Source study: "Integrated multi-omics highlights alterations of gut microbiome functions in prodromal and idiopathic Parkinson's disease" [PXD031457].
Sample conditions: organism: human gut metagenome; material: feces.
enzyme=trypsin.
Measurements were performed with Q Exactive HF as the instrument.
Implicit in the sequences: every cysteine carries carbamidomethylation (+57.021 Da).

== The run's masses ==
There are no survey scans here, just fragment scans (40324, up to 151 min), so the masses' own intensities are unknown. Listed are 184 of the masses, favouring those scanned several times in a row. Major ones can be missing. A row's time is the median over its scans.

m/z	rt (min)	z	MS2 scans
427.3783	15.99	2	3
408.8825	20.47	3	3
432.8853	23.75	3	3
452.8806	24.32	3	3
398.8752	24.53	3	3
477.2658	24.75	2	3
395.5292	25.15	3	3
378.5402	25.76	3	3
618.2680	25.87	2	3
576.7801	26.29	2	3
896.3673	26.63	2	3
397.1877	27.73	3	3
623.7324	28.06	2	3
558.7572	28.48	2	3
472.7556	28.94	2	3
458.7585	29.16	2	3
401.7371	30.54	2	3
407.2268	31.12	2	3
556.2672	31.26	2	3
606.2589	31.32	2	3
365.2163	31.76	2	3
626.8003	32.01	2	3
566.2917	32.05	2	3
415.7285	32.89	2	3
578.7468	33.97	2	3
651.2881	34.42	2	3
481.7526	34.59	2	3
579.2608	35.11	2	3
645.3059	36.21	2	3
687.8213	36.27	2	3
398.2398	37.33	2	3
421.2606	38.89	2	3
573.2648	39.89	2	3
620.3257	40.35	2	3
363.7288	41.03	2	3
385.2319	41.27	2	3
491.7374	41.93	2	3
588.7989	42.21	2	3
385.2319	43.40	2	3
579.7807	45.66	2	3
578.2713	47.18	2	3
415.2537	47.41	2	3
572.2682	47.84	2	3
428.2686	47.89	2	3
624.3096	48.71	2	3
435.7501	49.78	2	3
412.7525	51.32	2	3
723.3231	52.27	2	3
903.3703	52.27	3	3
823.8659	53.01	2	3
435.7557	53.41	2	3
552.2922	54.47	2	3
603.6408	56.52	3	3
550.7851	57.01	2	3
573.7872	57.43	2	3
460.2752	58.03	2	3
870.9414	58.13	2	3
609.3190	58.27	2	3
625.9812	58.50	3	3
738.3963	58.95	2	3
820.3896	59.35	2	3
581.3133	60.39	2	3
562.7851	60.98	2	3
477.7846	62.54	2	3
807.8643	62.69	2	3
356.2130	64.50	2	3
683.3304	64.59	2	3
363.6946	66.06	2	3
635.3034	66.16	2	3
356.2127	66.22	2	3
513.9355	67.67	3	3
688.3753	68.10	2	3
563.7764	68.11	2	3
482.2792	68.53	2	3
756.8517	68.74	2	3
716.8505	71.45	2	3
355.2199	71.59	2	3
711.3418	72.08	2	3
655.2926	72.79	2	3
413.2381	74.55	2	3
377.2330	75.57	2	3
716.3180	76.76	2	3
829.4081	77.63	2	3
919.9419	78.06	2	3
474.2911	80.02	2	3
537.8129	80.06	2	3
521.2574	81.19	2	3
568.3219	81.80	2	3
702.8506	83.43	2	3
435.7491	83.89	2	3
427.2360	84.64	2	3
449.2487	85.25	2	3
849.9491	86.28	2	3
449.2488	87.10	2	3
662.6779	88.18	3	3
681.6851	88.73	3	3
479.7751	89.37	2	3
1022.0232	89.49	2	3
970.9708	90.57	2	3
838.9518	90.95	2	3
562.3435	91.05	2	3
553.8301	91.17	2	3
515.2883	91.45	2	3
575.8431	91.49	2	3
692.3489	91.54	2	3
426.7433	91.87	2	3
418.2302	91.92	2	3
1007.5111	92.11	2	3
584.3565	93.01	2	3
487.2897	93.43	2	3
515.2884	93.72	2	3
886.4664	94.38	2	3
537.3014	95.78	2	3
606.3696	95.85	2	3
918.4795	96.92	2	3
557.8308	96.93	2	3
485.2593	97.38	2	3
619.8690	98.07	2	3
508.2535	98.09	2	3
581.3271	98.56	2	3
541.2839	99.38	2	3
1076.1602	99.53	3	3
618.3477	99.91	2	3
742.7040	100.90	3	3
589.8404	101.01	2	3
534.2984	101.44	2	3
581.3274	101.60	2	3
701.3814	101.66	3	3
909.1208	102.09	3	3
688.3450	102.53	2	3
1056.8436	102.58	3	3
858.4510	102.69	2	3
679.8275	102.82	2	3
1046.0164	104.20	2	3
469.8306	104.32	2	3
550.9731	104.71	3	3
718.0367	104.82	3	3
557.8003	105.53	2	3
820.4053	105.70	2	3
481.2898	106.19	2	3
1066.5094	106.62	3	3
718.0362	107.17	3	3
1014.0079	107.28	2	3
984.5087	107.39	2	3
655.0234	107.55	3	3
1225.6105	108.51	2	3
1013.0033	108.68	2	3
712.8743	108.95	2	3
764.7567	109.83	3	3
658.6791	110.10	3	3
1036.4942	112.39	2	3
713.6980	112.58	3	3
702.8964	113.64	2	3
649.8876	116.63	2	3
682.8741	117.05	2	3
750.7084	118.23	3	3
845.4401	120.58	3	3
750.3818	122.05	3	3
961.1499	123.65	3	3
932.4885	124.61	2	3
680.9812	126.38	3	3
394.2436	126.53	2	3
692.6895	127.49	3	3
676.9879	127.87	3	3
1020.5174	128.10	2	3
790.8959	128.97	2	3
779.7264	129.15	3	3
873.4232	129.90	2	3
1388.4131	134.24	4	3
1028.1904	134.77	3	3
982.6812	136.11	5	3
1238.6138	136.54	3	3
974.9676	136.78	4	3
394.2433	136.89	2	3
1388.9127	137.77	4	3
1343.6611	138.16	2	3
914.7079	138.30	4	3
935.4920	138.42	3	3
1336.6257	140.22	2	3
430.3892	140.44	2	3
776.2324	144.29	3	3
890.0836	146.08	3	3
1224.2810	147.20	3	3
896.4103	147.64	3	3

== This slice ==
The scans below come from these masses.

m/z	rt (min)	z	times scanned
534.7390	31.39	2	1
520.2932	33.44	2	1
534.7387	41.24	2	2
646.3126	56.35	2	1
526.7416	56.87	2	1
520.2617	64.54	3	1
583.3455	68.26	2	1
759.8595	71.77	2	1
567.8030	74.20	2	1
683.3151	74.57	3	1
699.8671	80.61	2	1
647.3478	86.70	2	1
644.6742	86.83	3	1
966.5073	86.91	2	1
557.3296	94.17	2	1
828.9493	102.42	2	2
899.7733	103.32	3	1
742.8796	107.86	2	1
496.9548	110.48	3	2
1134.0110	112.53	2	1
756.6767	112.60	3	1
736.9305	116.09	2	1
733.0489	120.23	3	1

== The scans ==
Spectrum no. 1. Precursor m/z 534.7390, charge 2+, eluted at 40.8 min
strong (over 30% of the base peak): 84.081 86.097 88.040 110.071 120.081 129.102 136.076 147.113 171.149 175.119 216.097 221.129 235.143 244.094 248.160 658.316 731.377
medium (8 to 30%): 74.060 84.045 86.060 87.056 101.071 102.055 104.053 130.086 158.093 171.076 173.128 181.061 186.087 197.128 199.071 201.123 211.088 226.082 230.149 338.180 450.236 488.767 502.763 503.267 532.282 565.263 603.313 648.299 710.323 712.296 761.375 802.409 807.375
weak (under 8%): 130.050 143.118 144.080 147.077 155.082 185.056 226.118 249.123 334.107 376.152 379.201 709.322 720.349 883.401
Peptide call: NEIM(ox)DAMTK
Estimated confidence: 99%
Could also be: none
Fragment matches:
immonium L/I: 86.097
immonium D: 88.040
y1-H2O: 129.102
a2: 216.097
y1: 147.113
immonium K-NH3: 84.081
b2: 244.094
y2: 248.160
immonium E: 102.055
a1: 87.056
b2-H2O: 226.082
immonium M: 104.053
y1-NH3: 130.086
y6-CH4SO: 648.299
immonium E-H2O: 84.045
y4: 450.236
y7-H2O: 807.375
y6: 712.296
immonium T: 74.060
y7-CH4SO: 761.375
y5: 565.263
y2-H2O: 230.149
internal-M(ox)DA: 334.107
y3: 379.201
internal-IM(ox)D: 376.152

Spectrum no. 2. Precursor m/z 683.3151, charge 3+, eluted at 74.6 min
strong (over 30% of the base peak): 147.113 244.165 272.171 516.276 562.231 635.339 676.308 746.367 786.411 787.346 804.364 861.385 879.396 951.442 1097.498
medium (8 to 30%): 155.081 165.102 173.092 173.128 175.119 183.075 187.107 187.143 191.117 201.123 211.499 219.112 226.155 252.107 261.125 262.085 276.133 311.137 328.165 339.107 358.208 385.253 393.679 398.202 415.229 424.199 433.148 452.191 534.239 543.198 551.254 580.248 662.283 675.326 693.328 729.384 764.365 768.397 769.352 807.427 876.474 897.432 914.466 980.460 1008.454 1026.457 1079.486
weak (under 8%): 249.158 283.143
Peptide call: EAQGGHLADFAFQCTGNPK
Estimated confidence: 99%
Could also be: none
Fragment matches:
y6: 676.308
y2: 244.165
b9-H2O: 861.385
y5: 516.276
y7: 804.364
b11: 1097.498
y7-NH3: 787.346
b9: 879.396
y1: 147.113
b6-H2O: 562.231
y8: 951.442
b10-H2O: 1008.454
b11-H2O: 1079.486
b6: 580.248
y2-H2O: 226.155
y4: 415.229
b10: 1026.457
a2: 173.092
internal-FQ: 276.133
b7-H2O: 675.326
internal-CTGN: 433.148
internal-FA-CO: 191.117
y4-NH3: 398.202
b7: 693.328
internal-FA: 219.112
b8: 764.365
internal-GGH: 252.107
b2-H2O: 183.075
y3: 358.208
y7-H2O^2+: 393.679
b3-H2O: 311.137
internal-CT: 262.085

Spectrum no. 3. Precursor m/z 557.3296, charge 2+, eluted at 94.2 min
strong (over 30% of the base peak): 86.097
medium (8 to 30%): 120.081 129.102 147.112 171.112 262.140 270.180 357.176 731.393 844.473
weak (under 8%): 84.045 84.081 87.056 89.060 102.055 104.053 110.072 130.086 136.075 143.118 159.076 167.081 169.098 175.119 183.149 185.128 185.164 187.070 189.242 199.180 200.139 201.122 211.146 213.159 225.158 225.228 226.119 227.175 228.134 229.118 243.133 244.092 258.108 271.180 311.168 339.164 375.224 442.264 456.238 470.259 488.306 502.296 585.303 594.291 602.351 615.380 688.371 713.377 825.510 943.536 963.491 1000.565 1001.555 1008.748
Peptide call: IGVIENLIDK
Estimated confidence: 99%
Could also be: none
Fragment matches:
immonium L/I: 86.097
y7: 844.473
y6: 731.393
b2: 171.112
internal-IEN: 357.176
y1-H2O: 129.102
b3: 270.180
y1: 147.112
y2: 262.140
a2: 143.118
immonium K-NH3: 84.081
y9: 1000.565
internal-VI-CO: 185.164
y5: 602.351
y3: 375.224
internal-LI-CO: 199.180
internal-IENL: 470.259
y6-H2O: 713.377
internal-ID-CO: 201.122
internal-EN: 244.092
immonium E-H2O: 84.045
y1-NH3: 130.086
immonium E: 102.055
y4: 488.306
internal-NL: 228.134
internal-IE: 243.133
y9 isotope: 1001.555
immonium N: 87.056
internal-VI: 213.159
internal-NL-CO: 200.139
internal-IEN-H2O: 339.164
y8: 943.536
internal-LI: 227.175
internal-ID: 229.118
internal-VIEN: 456.238
b3 isotope: 271.180

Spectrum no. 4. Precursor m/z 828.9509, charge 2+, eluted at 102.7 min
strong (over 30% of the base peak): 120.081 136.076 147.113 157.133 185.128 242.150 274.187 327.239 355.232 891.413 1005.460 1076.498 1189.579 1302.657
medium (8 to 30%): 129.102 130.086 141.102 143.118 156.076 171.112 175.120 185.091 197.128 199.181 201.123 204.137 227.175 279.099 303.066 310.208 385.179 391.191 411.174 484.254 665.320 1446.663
Peptide call: AIGIIIANPEFEDVR
Estimated confidence: 99%
Could also be: none
Fragment matches:
y2: 274.187
b3: 242.150
immonium F: 120.081
y9: 1076.498
y10: 1189.579
y7: 891.413
b2: 185.128
y11: 1302.657
b4: 355.232
a4: 327.239
y8: 1005.460
a2: 157.133
internal-II: 227.175
internal-II-CO: 199.181
internal-IG-CO: 143.118
y1: 175.120
internal-IG: 171.112
y5: 665.320

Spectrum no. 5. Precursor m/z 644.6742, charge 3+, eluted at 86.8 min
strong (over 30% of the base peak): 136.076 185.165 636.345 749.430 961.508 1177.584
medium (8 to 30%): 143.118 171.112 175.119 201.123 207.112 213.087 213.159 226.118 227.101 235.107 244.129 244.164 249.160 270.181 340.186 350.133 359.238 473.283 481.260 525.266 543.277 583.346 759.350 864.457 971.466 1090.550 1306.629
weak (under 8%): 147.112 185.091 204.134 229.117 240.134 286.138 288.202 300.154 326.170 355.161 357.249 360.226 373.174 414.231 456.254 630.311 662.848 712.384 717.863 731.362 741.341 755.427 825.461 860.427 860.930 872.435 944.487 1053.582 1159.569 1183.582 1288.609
Peptide call: VIGLDKESEPDIYNAIR
Estimated confidence: 99%
Could also be: none
Fragment matches:
a2: 185.165
y8: 961.508
immonium Y: 136.076
y5: 636.345
y6: 749.430
y10: 1177.584
y4: 473.283
y7: 864.457
internal-PD: 213.087
y1: 175.119
y11: 1306.629
b2: 213.159
internal-DK: 244.129
b3: 270.181
internal-LD-CO: 201.123
internal-IG-CO: 143.118
y3: 359.238
y9: 1090.550
internal-IG: 171.112
internal-EP: 227.101
y8^2+: 481.260
y15^2+ isotope: 860.930
internal-PD-CO: 185.091
internal-PDI: 326.170
y2: 288.202
internal-DKE: 373.174
internal-DKE-H2O: 355.161
internal-GLD: 286.138
y15^2+: 860.427
b11: 1183.582
y12^2+: 717.863
y11-H2O: 1288.609
internal-LD: 229.117
internal-GLDK: 414.231
y8-NH3: 944.487
y10-H2O: 1159.569
y4-NH3: 456.254
b7: 755.427

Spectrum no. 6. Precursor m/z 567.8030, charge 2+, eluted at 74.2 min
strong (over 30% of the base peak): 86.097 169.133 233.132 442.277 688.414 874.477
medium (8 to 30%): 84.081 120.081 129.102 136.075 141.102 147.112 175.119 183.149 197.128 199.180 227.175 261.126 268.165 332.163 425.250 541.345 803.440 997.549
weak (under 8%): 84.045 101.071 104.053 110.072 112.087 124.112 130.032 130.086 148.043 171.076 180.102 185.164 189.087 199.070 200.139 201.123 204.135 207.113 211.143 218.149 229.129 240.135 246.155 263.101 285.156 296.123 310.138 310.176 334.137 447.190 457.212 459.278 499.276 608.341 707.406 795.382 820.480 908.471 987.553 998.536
Peptide call: M(ox)IADFVPVAR
Estimated confidence: 99%
Could also be: none
Fragment matches:
a2: 233.132
immonium L/I: 86.097
y8: 874.477
y4: 442.277
y6: 688.414
immonium F: 120.081
y7: 803.440
b2: 261.126
y1: 175.119
y4-NH3: 425.250
b2-CH4SO: 197.128
b3: 332.163
b3-CH4SO: 268.165
y5: 541.345
internal-ADF: 334.137
b4: 447.190
y9: 987.553
y2-NH3: 229.129
y2: 246.155
immonium R-NH3: 112.087
internal-DF: 263.101
immonium M: 104.053

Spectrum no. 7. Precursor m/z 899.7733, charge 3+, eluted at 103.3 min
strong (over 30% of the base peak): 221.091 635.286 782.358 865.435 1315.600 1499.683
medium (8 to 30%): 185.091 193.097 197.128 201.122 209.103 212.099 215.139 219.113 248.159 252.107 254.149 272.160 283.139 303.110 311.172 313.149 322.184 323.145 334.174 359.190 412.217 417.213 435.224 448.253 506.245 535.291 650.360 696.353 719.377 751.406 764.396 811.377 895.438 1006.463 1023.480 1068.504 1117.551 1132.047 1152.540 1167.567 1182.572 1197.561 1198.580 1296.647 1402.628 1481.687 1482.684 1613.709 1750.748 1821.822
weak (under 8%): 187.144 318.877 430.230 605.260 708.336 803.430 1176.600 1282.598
Peptide call: YGITGATVIAHNPSYEQLFEEETK
Estimated confidence: 99%
Could also be: none
Fragment matches:
y12: 1499.683
b2: 221.091
y6: 782.358
y5: 635.286
y10: 1315.600
y2: 248.159
y9: 1152.540
internal-GIT: 272.160
y13: 1613.709
y15: 1821.822
y7: 895.438
internal-HN: 252.107
y21^2+: 1182.572
internal-GIT-H2O: 254.149
y4: 506.245
internal-IT: 215.139
a2: 193.097
y3-H2O: 359.190
internal-IAH: 322.184
internal-AHN: 323.145
y11: 1402.628
internal-TV: 201.122
b3: 334.174
b4: 435.224
y8: 1023.480
y8-NH3: 1006.463
y20^2+: 1132.047
internal-IT-H2O: 197.128
b4-H2O: 417.213
y12-NH3: 1482.684
internal-PS: 185.091
internal-AH: 209.103
y12-H2O: 1481.687
internal-NP: 212.099
internal-IT-CO: 187.144
internal-PSYEQ: 605.260

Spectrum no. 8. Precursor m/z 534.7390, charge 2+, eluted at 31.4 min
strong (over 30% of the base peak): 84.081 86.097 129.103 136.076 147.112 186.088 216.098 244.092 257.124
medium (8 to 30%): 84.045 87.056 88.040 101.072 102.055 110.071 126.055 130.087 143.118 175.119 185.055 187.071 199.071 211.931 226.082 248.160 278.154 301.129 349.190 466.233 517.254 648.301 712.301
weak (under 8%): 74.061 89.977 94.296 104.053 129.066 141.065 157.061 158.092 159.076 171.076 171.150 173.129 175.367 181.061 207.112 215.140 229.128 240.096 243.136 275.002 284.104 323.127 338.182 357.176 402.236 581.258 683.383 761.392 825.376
The same precursor as scan 1, but 9 min earlier. A modification may sit on another residue here, which would move the fragments between the two sites. Recurring here: scan 1's b2, y1, y2 and y6.
Peptide call: NEIMDAM(ox)TK
Estimated confidence: 98%
Could also be: none
Fragment matches:
immonium L/I: 86.097
y1-H2O: 129.103
a2: 216.098
b2: 244.092
y1: 147.112
immonium K-NH3: 84.081
y6-CH4SO: 648.301
b2-H2O: 226.082
immonium D: 88.040
y5-CH4SO: 517.254
immonium E: 102.055
y6: 712.301
y2: 248.160
y4: 466.233
immonium E-H2O: 84.045
a1: 87.056
y1-NH3: 130.087
y4-CH4SO: 402.236
b3: 357.176
immonium T: 74.061
immonium M: 104.053
y5: 581.258
y7: 825.376
y7-CH4SO: 761.392

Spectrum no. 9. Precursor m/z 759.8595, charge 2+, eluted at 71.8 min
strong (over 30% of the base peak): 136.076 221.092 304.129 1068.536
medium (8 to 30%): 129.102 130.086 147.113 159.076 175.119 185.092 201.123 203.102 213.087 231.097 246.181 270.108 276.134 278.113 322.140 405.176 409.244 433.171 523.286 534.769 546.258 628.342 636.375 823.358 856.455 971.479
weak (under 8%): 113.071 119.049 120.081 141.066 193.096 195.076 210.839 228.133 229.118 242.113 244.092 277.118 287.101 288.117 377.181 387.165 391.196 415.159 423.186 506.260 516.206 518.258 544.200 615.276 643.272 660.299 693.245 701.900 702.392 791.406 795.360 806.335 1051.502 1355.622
Peptide call: YGTEPDGYINYVK
Estimated confidence: 99%
Could also be: none
Fragment matches:
immonium Y: 136.076
y9: 1068.536
b2: 221.092
b3-H2O: 304.129
b4-H2O: 433.171
b3: 322.140
y4: 523.286
internal-PDG: 270.108
y7: 856.455
internal-PD: 213.087
y1: 147.113
y1-H2O: 129.102
y5: 636.375
y9^2+: 534.769
internal-NY: 278.113
y8: 971.479
internal-TE-CO: 203.102
internal-TE: 231.097
internal-PD-CO: 185.092
y1-NH3: 130.086
y3: 409.244
internal-GT: 159.076
internal-PDGYI: 546.258
y2: 246.181
internal-PDGYIN: 660.299
internal-GT-H2O: 141.066
a2: 193.096
internal-YIN: 391.196
internal-IN: 228.133
y9-NH3: 1051.502
internal-GTE: 288.117
internal-NYV: 377.181
y4-NH3: 506.260

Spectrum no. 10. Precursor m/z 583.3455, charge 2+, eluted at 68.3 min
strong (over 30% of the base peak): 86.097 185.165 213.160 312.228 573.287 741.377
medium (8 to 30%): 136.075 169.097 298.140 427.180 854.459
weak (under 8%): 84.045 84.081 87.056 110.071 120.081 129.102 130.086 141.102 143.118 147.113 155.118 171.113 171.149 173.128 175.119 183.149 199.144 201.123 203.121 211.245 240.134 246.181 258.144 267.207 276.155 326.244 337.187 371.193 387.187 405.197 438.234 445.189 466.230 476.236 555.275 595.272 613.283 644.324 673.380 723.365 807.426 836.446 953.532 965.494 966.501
Peptide call: VLVLPAPAEEK
Estimated confidence: 99%
Could also be: none
Fragment matches:
b2: 213.160
a2: 185.165
y5: 573.287
y7: 741.377
immonium L/I: 86.097
b3: 312.228
y8: 854.459
internal-PA: 169.097
internal-PAE: 298.140
internal-PAEE: 427.180
y7^2+: 371.193
y6: 644.324
y1-H2O: 129.102
y1: 147.113
internal-PAPAE: 466.230
y2: 276.155
y9: 953.532
internal-PA-CO: 141.102
internal-PAPAEE: 595.272
immonium K-NH3: 84.081
y5-H2O: 555.275
internal-PAPA: 337.187
y3-H2O: 387.187
y3: 405.197
internal-LVL: 326.244
y4: 476.236
y1-NH3: 130.086
y7-H2O: 723.365
immonium E-H2O: 84.045
y2-H2O: 258.144
internal-APA: 240.134
y8-H2O: 836.446

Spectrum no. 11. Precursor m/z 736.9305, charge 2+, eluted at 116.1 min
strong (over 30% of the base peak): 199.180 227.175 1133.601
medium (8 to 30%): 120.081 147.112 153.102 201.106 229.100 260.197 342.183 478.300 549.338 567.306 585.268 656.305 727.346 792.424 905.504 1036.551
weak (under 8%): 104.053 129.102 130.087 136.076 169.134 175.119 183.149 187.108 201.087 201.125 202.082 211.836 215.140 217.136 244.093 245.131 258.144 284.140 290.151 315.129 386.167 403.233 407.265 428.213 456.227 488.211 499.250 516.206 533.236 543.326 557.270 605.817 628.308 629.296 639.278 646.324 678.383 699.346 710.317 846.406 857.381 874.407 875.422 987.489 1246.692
Peptide call: ILIPMINEAAFIK
Estimated confidence: 99%
Could also be: none
Fragment matches:
b2: 227.175
a2: 199.180
y10: 1133.601
internal-PM: 229.100
internal-PM-CO: 201.106
y8: 905.504
y10^2+: 567.306
y7: 792.424
y1: 147.112
y9: 1036.551
immonium F: 120.081
y5: 549.338
internal-IPM: 342.183
y4: 478.300
internal-PMINEA: 656.305
internal-PMINE: 585.268
y2: 260.197
internal-NEAA: 386.167
y1-H2O: 129.102
internal-NEA: 315.129
y1-NH3: 130.087
internal-PMIN: 456.227
y3: 407.265
internal-NE: 244.093
y6: 678.383
y11: 1246.692
immonium M: 104.053
internal-MINE: 488.211
internal-MI-CO: 217.136
internal-EA: 201.087
internal-AAF: 290.151
internal-AAFI: 403.233
internal-INEA: 428.213
internal-MI: 245.131

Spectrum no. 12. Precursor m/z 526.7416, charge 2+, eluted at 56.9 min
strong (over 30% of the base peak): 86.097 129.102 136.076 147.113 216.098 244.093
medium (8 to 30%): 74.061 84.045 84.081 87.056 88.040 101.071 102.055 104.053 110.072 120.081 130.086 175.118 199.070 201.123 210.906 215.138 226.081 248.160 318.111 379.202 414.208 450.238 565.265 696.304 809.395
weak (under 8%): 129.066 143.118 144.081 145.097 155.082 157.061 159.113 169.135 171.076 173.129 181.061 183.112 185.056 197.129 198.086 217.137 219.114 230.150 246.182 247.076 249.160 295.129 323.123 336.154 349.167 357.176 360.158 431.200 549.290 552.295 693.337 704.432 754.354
Relative to scan 1, the neutral mass is about 15.99 Da lighter. Recurring here: scan 1's b2, y1, y2, y3, y4 and y5. Shifted by that mass: scan 1's y6 to 696.304.
Peptide call: NEIMDAMTK
Estimated confidence: 99%
Could also be: none
Fragment matches:
immonium L/I: 86.097
y1: 147.113
a2: 216.098
y1-H2O: 129.102
b2: 244.093
y2: 248.160
y6: 696.304
y1-NH3: 130.086
immonium K-NH3: 84.081
immonium E: 102.055
a1: 87.056
internal-MDA: 318.111
b2-H2O: 226.081
y4: 450.238
y7: 809.395
immonium D: 88.040
y5: 565.265
immonium M: 104.053
immonium E-H2O: 84.045
y3: 379.202
immonium T: 74.061
b3: 357.176
internal-IMD: 360.158
y2 isotope: 249.160
internal-IMDA: 431.200
y2-H2O: 230.150
internal-MD: 247.076

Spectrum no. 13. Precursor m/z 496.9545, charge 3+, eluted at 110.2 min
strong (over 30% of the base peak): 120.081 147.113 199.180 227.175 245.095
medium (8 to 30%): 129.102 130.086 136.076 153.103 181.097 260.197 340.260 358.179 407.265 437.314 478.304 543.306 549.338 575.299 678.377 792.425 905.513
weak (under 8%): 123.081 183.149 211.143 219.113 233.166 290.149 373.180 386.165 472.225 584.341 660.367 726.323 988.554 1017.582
Against scan 11, the neutral mass is about 16.00 Da heavier. Shared peaks include that scan's y1, y2, y3, y4, y5, y6, y7 and y8. Moved by the same mass, divided by the ion's charge: scan 11's y10^2+ to 575.299.
Peptide call: ILIPM(ox)INEAAFIK
Estimated confidence: 99%
Could also be: none
Fragment matches:
internal-PM(ox): 245.095
a2: 199.180
b2: 227.175
immonium F: 120.081
y1: 147.113
y1-H2O: 129.102
y2: 260.197
internal-IPM(ox): 358.179
y7: 792.425
y1-NH3: 130.086
y5: 549.338
y4: 478.304
y3: 407.265
y6: 678.377
y10^2+: 575.299
y8: 905.513
b3: 340.260
b4: 437.314
y10-CH4SO^2+: 543.306
internal-AAF: 290.149
internal-NEAA: 386.165
internal-PM(ox)IN: 472.225
internal-IP-CO: 183.149
b5: 584.341
y9-CH4SO: 988.554
internal-AF: 219.113
internal-IP: 211.143
y6-H2O: 660.367

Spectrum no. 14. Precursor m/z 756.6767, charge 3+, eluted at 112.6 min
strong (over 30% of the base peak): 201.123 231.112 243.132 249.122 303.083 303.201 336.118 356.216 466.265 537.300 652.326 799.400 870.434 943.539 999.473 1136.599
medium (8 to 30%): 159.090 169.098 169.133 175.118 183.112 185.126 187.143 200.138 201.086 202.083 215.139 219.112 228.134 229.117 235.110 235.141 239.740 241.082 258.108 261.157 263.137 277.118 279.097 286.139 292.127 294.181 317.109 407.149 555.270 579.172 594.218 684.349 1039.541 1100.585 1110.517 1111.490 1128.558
Peptide call: EFYDGLNSDVQEAFDAYGVK via the M+1 peak
Estimated confidence: 90%
Could also be: none
Fragment matches:
y7: 799.400
a2: 249.122
y8: 870.434
y9: 999.473
y6: 652.326
y3: 303.201
y5: 537.300
y4: 466.265
internal-YDG: 336.118
y10-NH3: 1110.517
internal-NSD: 317.109
internal-DAYG: 407.149
y10-H2O^2+: 555.270
b5-H2O: 594.218
internal-AYG: 292.127
internal-DGL: 286.139
b2: 277.118

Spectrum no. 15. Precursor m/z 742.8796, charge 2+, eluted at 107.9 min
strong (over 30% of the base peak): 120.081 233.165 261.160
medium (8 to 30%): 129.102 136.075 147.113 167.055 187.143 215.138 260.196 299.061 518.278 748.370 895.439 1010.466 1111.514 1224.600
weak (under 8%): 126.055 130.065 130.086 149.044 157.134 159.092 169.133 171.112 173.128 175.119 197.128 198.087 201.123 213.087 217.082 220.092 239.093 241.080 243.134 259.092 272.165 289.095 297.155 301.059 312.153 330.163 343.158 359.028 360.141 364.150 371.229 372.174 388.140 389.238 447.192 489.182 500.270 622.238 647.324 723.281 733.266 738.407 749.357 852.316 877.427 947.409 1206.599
Peptide call: LFLTDFTEEELK
Estimated confidence: 50%
Could also be: LFITDFTEEELK (confidence 50%)
Fragment matches for the leading candidate:
a2: 233.165
immonium F: 120.081
b2: 261.160
y9: 1111.514
y8: 1010.466
y10: 1224.600
y7: 895.439
y1-H2O: 129.102
y1: 147.113
y6: 748.370
y4: 518.278
y2: 260.196
internal-LT: 215.138
internal-LT-CO: 187.143
y3-H2O: 371.229
internal-LT-H2O: 197.128
y5: 647.324
internal-TEEE: 489.182
y1-NH3: 130.086
y3: 389.238
internal-EE: 259.092
internal-TD: 217.082
internal-TEE: 360.141
y4-H2O: 500.270
internal-LTD: 330.163
internal-EL: 243.134
internal-EEL: 372.174
internal-LTD-H2O: 312.153
y10-H2O: 1206.599
internal-EE-H2O: 241.080
internal-TDF: 364.150
internal-EEE: 388.140
y7-H2O: 877.427

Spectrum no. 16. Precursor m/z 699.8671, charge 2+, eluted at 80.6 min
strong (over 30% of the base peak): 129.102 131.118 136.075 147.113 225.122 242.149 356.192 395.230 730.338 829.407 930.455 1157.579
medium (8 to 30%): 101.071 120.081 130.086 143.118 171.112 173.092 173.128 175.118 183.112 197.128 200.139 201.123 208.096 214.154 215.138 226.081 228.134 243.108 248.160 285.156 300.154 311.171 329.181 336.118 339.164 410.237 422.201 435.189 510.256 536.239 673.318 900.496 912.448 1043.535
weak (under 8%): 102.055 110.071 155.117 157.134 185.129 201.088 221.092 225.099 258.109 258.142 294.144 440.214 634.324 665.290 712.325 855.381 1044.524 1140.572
Peptide call: LQNLTVGYDFTK
Estimated confidence: 99%
Could also be: none
Fragment matches:
b2: 242.149
y6: 730.338
y8: 930.455
b3: 356.192
b2-NH3: 225.122
y7: 829.407
y3: 395.230
y1: 147.113
y10: 1157.579
y1-H2O: 129.102
immonium Y: 136.075
internal-NL: 228.134
internal-NL-CO: 200.139
immonium F: 120.081
y4: 510.256
y2: 248.160
internal-NLT-H2O: 311.171
internal-TV: 201.123
internal-QN: 243.108
internal-GYD: 336.118
y1-NH3: 130.086
b3-NH3: 339.164
internal-TV-CO: 173.128
y9: 1043.535
internal-NLT: 329.181
y5: 673.318
internal-LT-H2O: 197.128
immonium Q: 101.071
internal-TV-H2O: 183.112
y8-H2O: 912.448
internal-VGYD: 435.189
a2: 214.154
internal-LT: 215.138
y11-H2O^2+: 634.324
y6-H2O: 712.325
internal-TVG: 258.142
y9 isotope: 1044.524
internal-GY: 221.092

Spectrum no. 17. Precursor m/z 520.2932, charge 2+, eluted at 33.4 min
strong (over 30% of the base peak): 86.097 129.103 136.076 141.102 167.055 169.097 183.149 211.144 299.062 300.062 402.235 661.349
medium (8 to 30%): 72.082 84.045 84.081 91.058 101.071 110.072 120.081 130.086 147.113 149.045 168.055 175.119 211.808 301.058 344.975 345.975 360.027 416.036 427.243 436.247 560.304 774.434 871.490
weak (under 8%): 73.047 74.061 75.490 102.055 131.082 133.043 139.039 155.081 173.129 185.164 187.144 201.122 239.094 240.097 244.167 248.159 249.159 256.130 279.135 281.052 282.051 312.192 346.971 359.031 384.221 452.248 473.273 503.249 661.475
Peptide call: PAPITSAPGTK
Estimated confidence: 99%
Could also be: none
Fragment matches:
y7: 661.349
y4: 402.235
a2: 141.102
immonium L/I: 86.097
b2: 169.097
y1-H2O: 129.103
y8: 774.434
y9^2+: 436.247
y9: 871.490
y1: 147.113
immonium K-NH3: 84.081
y6: 560.304
y1-NH3: 130.086
y9-H2O^2+: 427.243
internal-PIT: 312.192
y5: 473.273
y2: 248.159
immonium T: 74.061
internal-SAP: 256.130
y4-H2O: 384.221

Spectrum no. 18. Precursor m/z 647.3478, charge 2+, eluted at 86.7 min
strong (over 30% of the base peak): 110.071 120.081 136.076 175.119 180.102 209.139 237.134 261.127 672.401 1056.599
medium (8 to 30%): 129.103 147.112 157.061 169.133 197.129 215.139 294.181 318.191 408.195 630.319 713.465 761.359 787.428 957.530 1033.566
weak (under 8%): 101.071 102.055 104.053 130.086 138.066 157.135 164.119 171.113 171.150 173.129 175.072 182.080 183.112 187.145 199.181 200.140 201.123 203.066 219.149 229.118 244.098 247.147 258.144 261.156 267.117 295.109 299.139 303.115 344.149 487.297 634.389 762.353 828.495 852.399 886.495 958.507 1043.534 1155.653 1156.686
Peptide call: IM(ox)FVDPSLTVR
Estimated confidence: 85%
Could also be: none
Fragment matches:
y6: 672.401
immonium F: 120.081
y1: 175.119
b2: 261.127
y9: 1033.566
y7: 787.428
b2-CH4SO: 197.129
b3: 408.195
immonium M: 104.053
y8: 886.495

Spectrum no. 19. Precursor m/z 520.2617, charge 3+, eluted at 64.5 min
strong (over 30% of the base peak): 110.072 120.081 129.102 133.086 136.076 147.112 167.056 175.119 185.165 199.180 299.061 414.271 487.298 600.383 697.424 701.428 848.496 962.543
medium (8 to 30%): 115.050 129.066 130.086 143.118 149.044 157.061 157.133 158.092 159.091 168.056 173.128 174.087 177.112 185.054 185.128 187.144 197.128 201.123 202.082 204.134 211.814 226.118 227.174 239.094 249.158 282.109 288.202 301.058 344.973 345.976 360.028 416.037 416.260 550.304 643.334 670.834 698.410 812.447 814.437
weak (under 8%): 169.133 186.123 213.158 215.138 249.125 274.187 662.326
Peptide call: NSNGSHNFTIAQLR
Estimated confidence: 99%
Could also be: none
Fragment matches:
immonium F: 120.081
y4: 487.298
immonium H: 110.072
y1: 175.119
y5: 600.383
y6: 701.428
y8: 962.543
y7: 848.496
a2: 174.087
b2: 202.082
y3: 416.260
y9^2+: 550.304
y1-NH3: 158.092
y12-NH3^2+: 670.834
y2: 288.202
b2-NH3: 185.054

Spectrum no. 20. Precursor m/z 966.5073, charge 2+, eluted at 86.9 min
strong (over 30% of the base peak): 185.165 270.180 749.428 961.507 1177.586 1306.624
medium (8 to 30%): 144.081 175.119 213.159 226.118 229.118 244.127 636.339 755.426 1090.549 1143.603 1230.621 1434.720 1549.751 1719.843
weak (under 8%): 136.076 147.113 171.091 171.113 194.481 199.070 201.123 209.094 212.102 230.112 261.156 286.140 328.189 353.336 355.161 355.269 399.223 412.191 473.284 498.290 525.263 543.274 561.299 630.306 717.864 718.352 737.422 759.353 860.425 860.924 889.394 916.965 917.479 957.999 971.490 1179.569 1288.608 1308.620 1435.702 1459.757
Same neutral mass as scan 5, in a different charge state and at about the same time. Recurring here: that scan's y5, y6, y8, y9, y10, y11, y12^2+ and y15^2+.
Peptide call: VIGLDKESEPDIYNAIR
Estimated confidence: 99%
Could also be: none
Fragment matches:
y8: 961.507
y10: 1177.586
b3: 270.180
a2: 185.165
y11: 1306.624
y6: 749.428
b2: 213.159
y1: 175.119
internal-DK: 244.127
y13: 1549.751
y9: 1090.549
y12: 1434.720
b7: 755.426
y5: 636.339
y15: 1719.843
internal-LD: 229.118
immonium Y: 136.076
internal-IGLD: 399.223
internal-LD-CO: 201.123
y12^2+: 717.864
internal-GLD: 286.140
y11-H2O: 1288.608
y15^2+ isotope: 860.924
internal-IG: 171.113
y4: 473.284
b5: 498.290
prec-NH3^2+: 957.999
y15^2+: 860.425
b9: 971.490
b7-H2O: 737.422
y12 isotope: 1435.702
y16^2+: 916.965
y16^2+ isotope: 917.479

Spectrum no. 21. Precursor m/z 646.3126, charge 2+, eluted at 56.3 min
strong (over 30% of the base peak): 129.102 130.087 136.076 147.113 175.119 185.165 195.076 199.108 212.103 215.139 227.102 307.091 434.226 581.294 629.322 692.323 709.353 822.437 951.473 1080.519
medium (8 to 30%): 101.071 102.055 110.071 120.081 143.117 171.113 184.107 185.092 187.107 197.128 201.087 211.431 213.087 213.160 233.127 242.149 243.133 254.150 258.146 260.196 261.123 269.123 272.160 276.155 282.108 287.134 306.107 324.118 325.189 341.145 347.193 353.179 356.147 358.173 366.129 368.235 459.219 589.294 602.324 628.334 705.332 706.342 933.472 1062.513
Peptide call: NPEELQFSAEK
Estimated confidence: 99%
Could also be: none
Fragment matches:
y1: 147.113
y1-H2O: 129.102
y4: 434.226
y5: 581.294
b2-NH3: 195.076
y1-NH3: 130.087
y6: 709.353
y8: 951.473
y7: 822.437
y6-NH3: 692.323
internal-EL-CO: 215.139
internal-PE: 227.102
b2: 212.103
internal-PE-CO: 199.108
y9: 1080.519
b3-NH3: 324.118
y10^2+: 589.294
immonium E: 102.055
immonium F: 120.081
y2-H2O: 258.146
internal-PEE: 356.147
y3: 347.193
y2: 276.155
b3: 341.145
internal-LQ: 242.149
y8-H2O: 933.472
internal-AE: 201.087
immonium Q: 101.071
a2: 184.107
internal-EL: 243.133
y9-H2O: 1062.513

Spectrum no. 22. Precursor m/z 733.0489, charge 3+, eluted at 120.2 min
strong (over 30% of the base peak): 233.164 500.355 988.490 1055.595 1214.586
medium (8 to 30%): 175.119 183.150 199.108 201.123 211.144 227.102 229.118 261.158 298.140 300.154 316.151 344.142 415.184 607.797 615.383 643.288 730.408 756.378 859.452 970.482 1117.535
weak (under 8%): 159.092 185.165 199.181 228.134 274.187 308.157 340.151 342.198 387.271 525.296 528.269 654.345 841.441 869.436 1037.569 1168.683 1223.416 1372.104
Peptide call: no reliable match

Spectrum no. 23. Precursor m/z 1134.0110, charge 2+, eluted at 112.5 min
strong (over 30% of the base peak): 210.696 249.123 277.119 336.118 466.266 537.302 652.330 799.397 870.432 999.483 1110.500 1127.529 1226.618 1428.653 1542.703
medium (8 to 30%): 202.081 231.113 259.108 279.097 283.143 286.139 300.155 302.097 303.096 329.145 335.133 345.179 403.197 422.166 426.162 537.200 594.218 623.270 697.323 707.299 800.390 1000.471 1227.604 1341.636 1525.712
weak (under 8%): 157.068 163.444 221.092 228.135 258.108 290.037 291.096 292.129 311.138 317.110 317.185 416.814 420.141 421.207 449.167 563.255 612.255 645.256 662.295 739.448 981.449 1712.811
Peptide call: EFYDGLNSDVQEAFDAYGVK
Estimated confidence: 99%
Could also be: none
Fragment matches:
a2: 249.123
y5: 537.302
internal-YDG: 336.118
y8: 870.432
b2: 277.119
y7: 799.397
y6: 652.330
y4: 466.266
y10: 1127.529
y9: 999.483
y14: 1542.703
y11: 1226.618
y13: 1428.653
y10-NH3: 1110.500
internal-YD: 279.097
y12: 1341.636
b4-H2O: 537.200
b5-H2O: 594.218
y11 isotope: 1227.604
internal-NS: 202.081
internal-FYD: 426.162
y9 isotope: 1000.471
b2-H2O: 259.108
y7 isotope: 800.390
internal-DGL: 286.139
internal-FY-CO: 283.143
b6-H2O: 707.299
b3-H2O: 422.166
internal-QEA: 329.145
y16: 1712.811
internal-FY: 311.138
internal-QE: 258.108
internal-NSD: 317.110
internal-AYG: 292.129
internal-YG: 221.092
internal-LN: 228.135

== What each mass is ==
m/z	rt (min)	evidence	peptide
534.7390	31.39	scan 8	NEIMDAM(ox)TK
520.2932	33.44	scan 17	PAPITSAPGTK
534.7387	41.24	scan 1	NEIM(ox)DAMTK
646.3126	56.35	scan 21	NPEELQFSAEK
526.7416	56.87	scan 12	NEIMDAMTK
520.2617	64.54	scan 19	NSNGSHNFTIAQLR
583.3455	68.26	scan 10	VLVLPAPAEEK
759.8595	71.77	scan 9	YGTEPDGYINYVK
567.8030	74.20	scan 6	M(ox)IADFVPVAR
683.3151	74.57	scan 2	EAQGGHLADFAFQCTGNPK
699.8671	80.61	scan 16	LQNLTVGYDFTK
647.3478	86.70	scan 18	IM(ox)FVDPSLTVR
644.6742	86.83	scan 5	VIGLDKESEPDIYNAIR
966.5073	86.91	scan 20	VIGLDKESEPDIYNAIR
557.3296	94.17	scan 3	IGVIENLIDK
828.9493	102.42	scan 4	AIGIIIANPEFEDVR
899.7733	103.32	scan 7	YGITGATVIAHNPSYEQLFEEETK
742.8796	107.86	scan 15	LFLTDFTEEELK (I or L uncertain)
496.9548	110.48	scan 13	ILIPM(ox)INEAAFIK
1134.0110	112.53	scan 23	EFYDGLNSDVQEAFDAYGVK
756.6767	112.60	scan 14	EFYDGLNSDVQEAFDAYGVK via the M+1 peak
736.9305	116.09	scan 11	ILIPMINEAAFIK
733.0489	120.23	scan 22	not assigned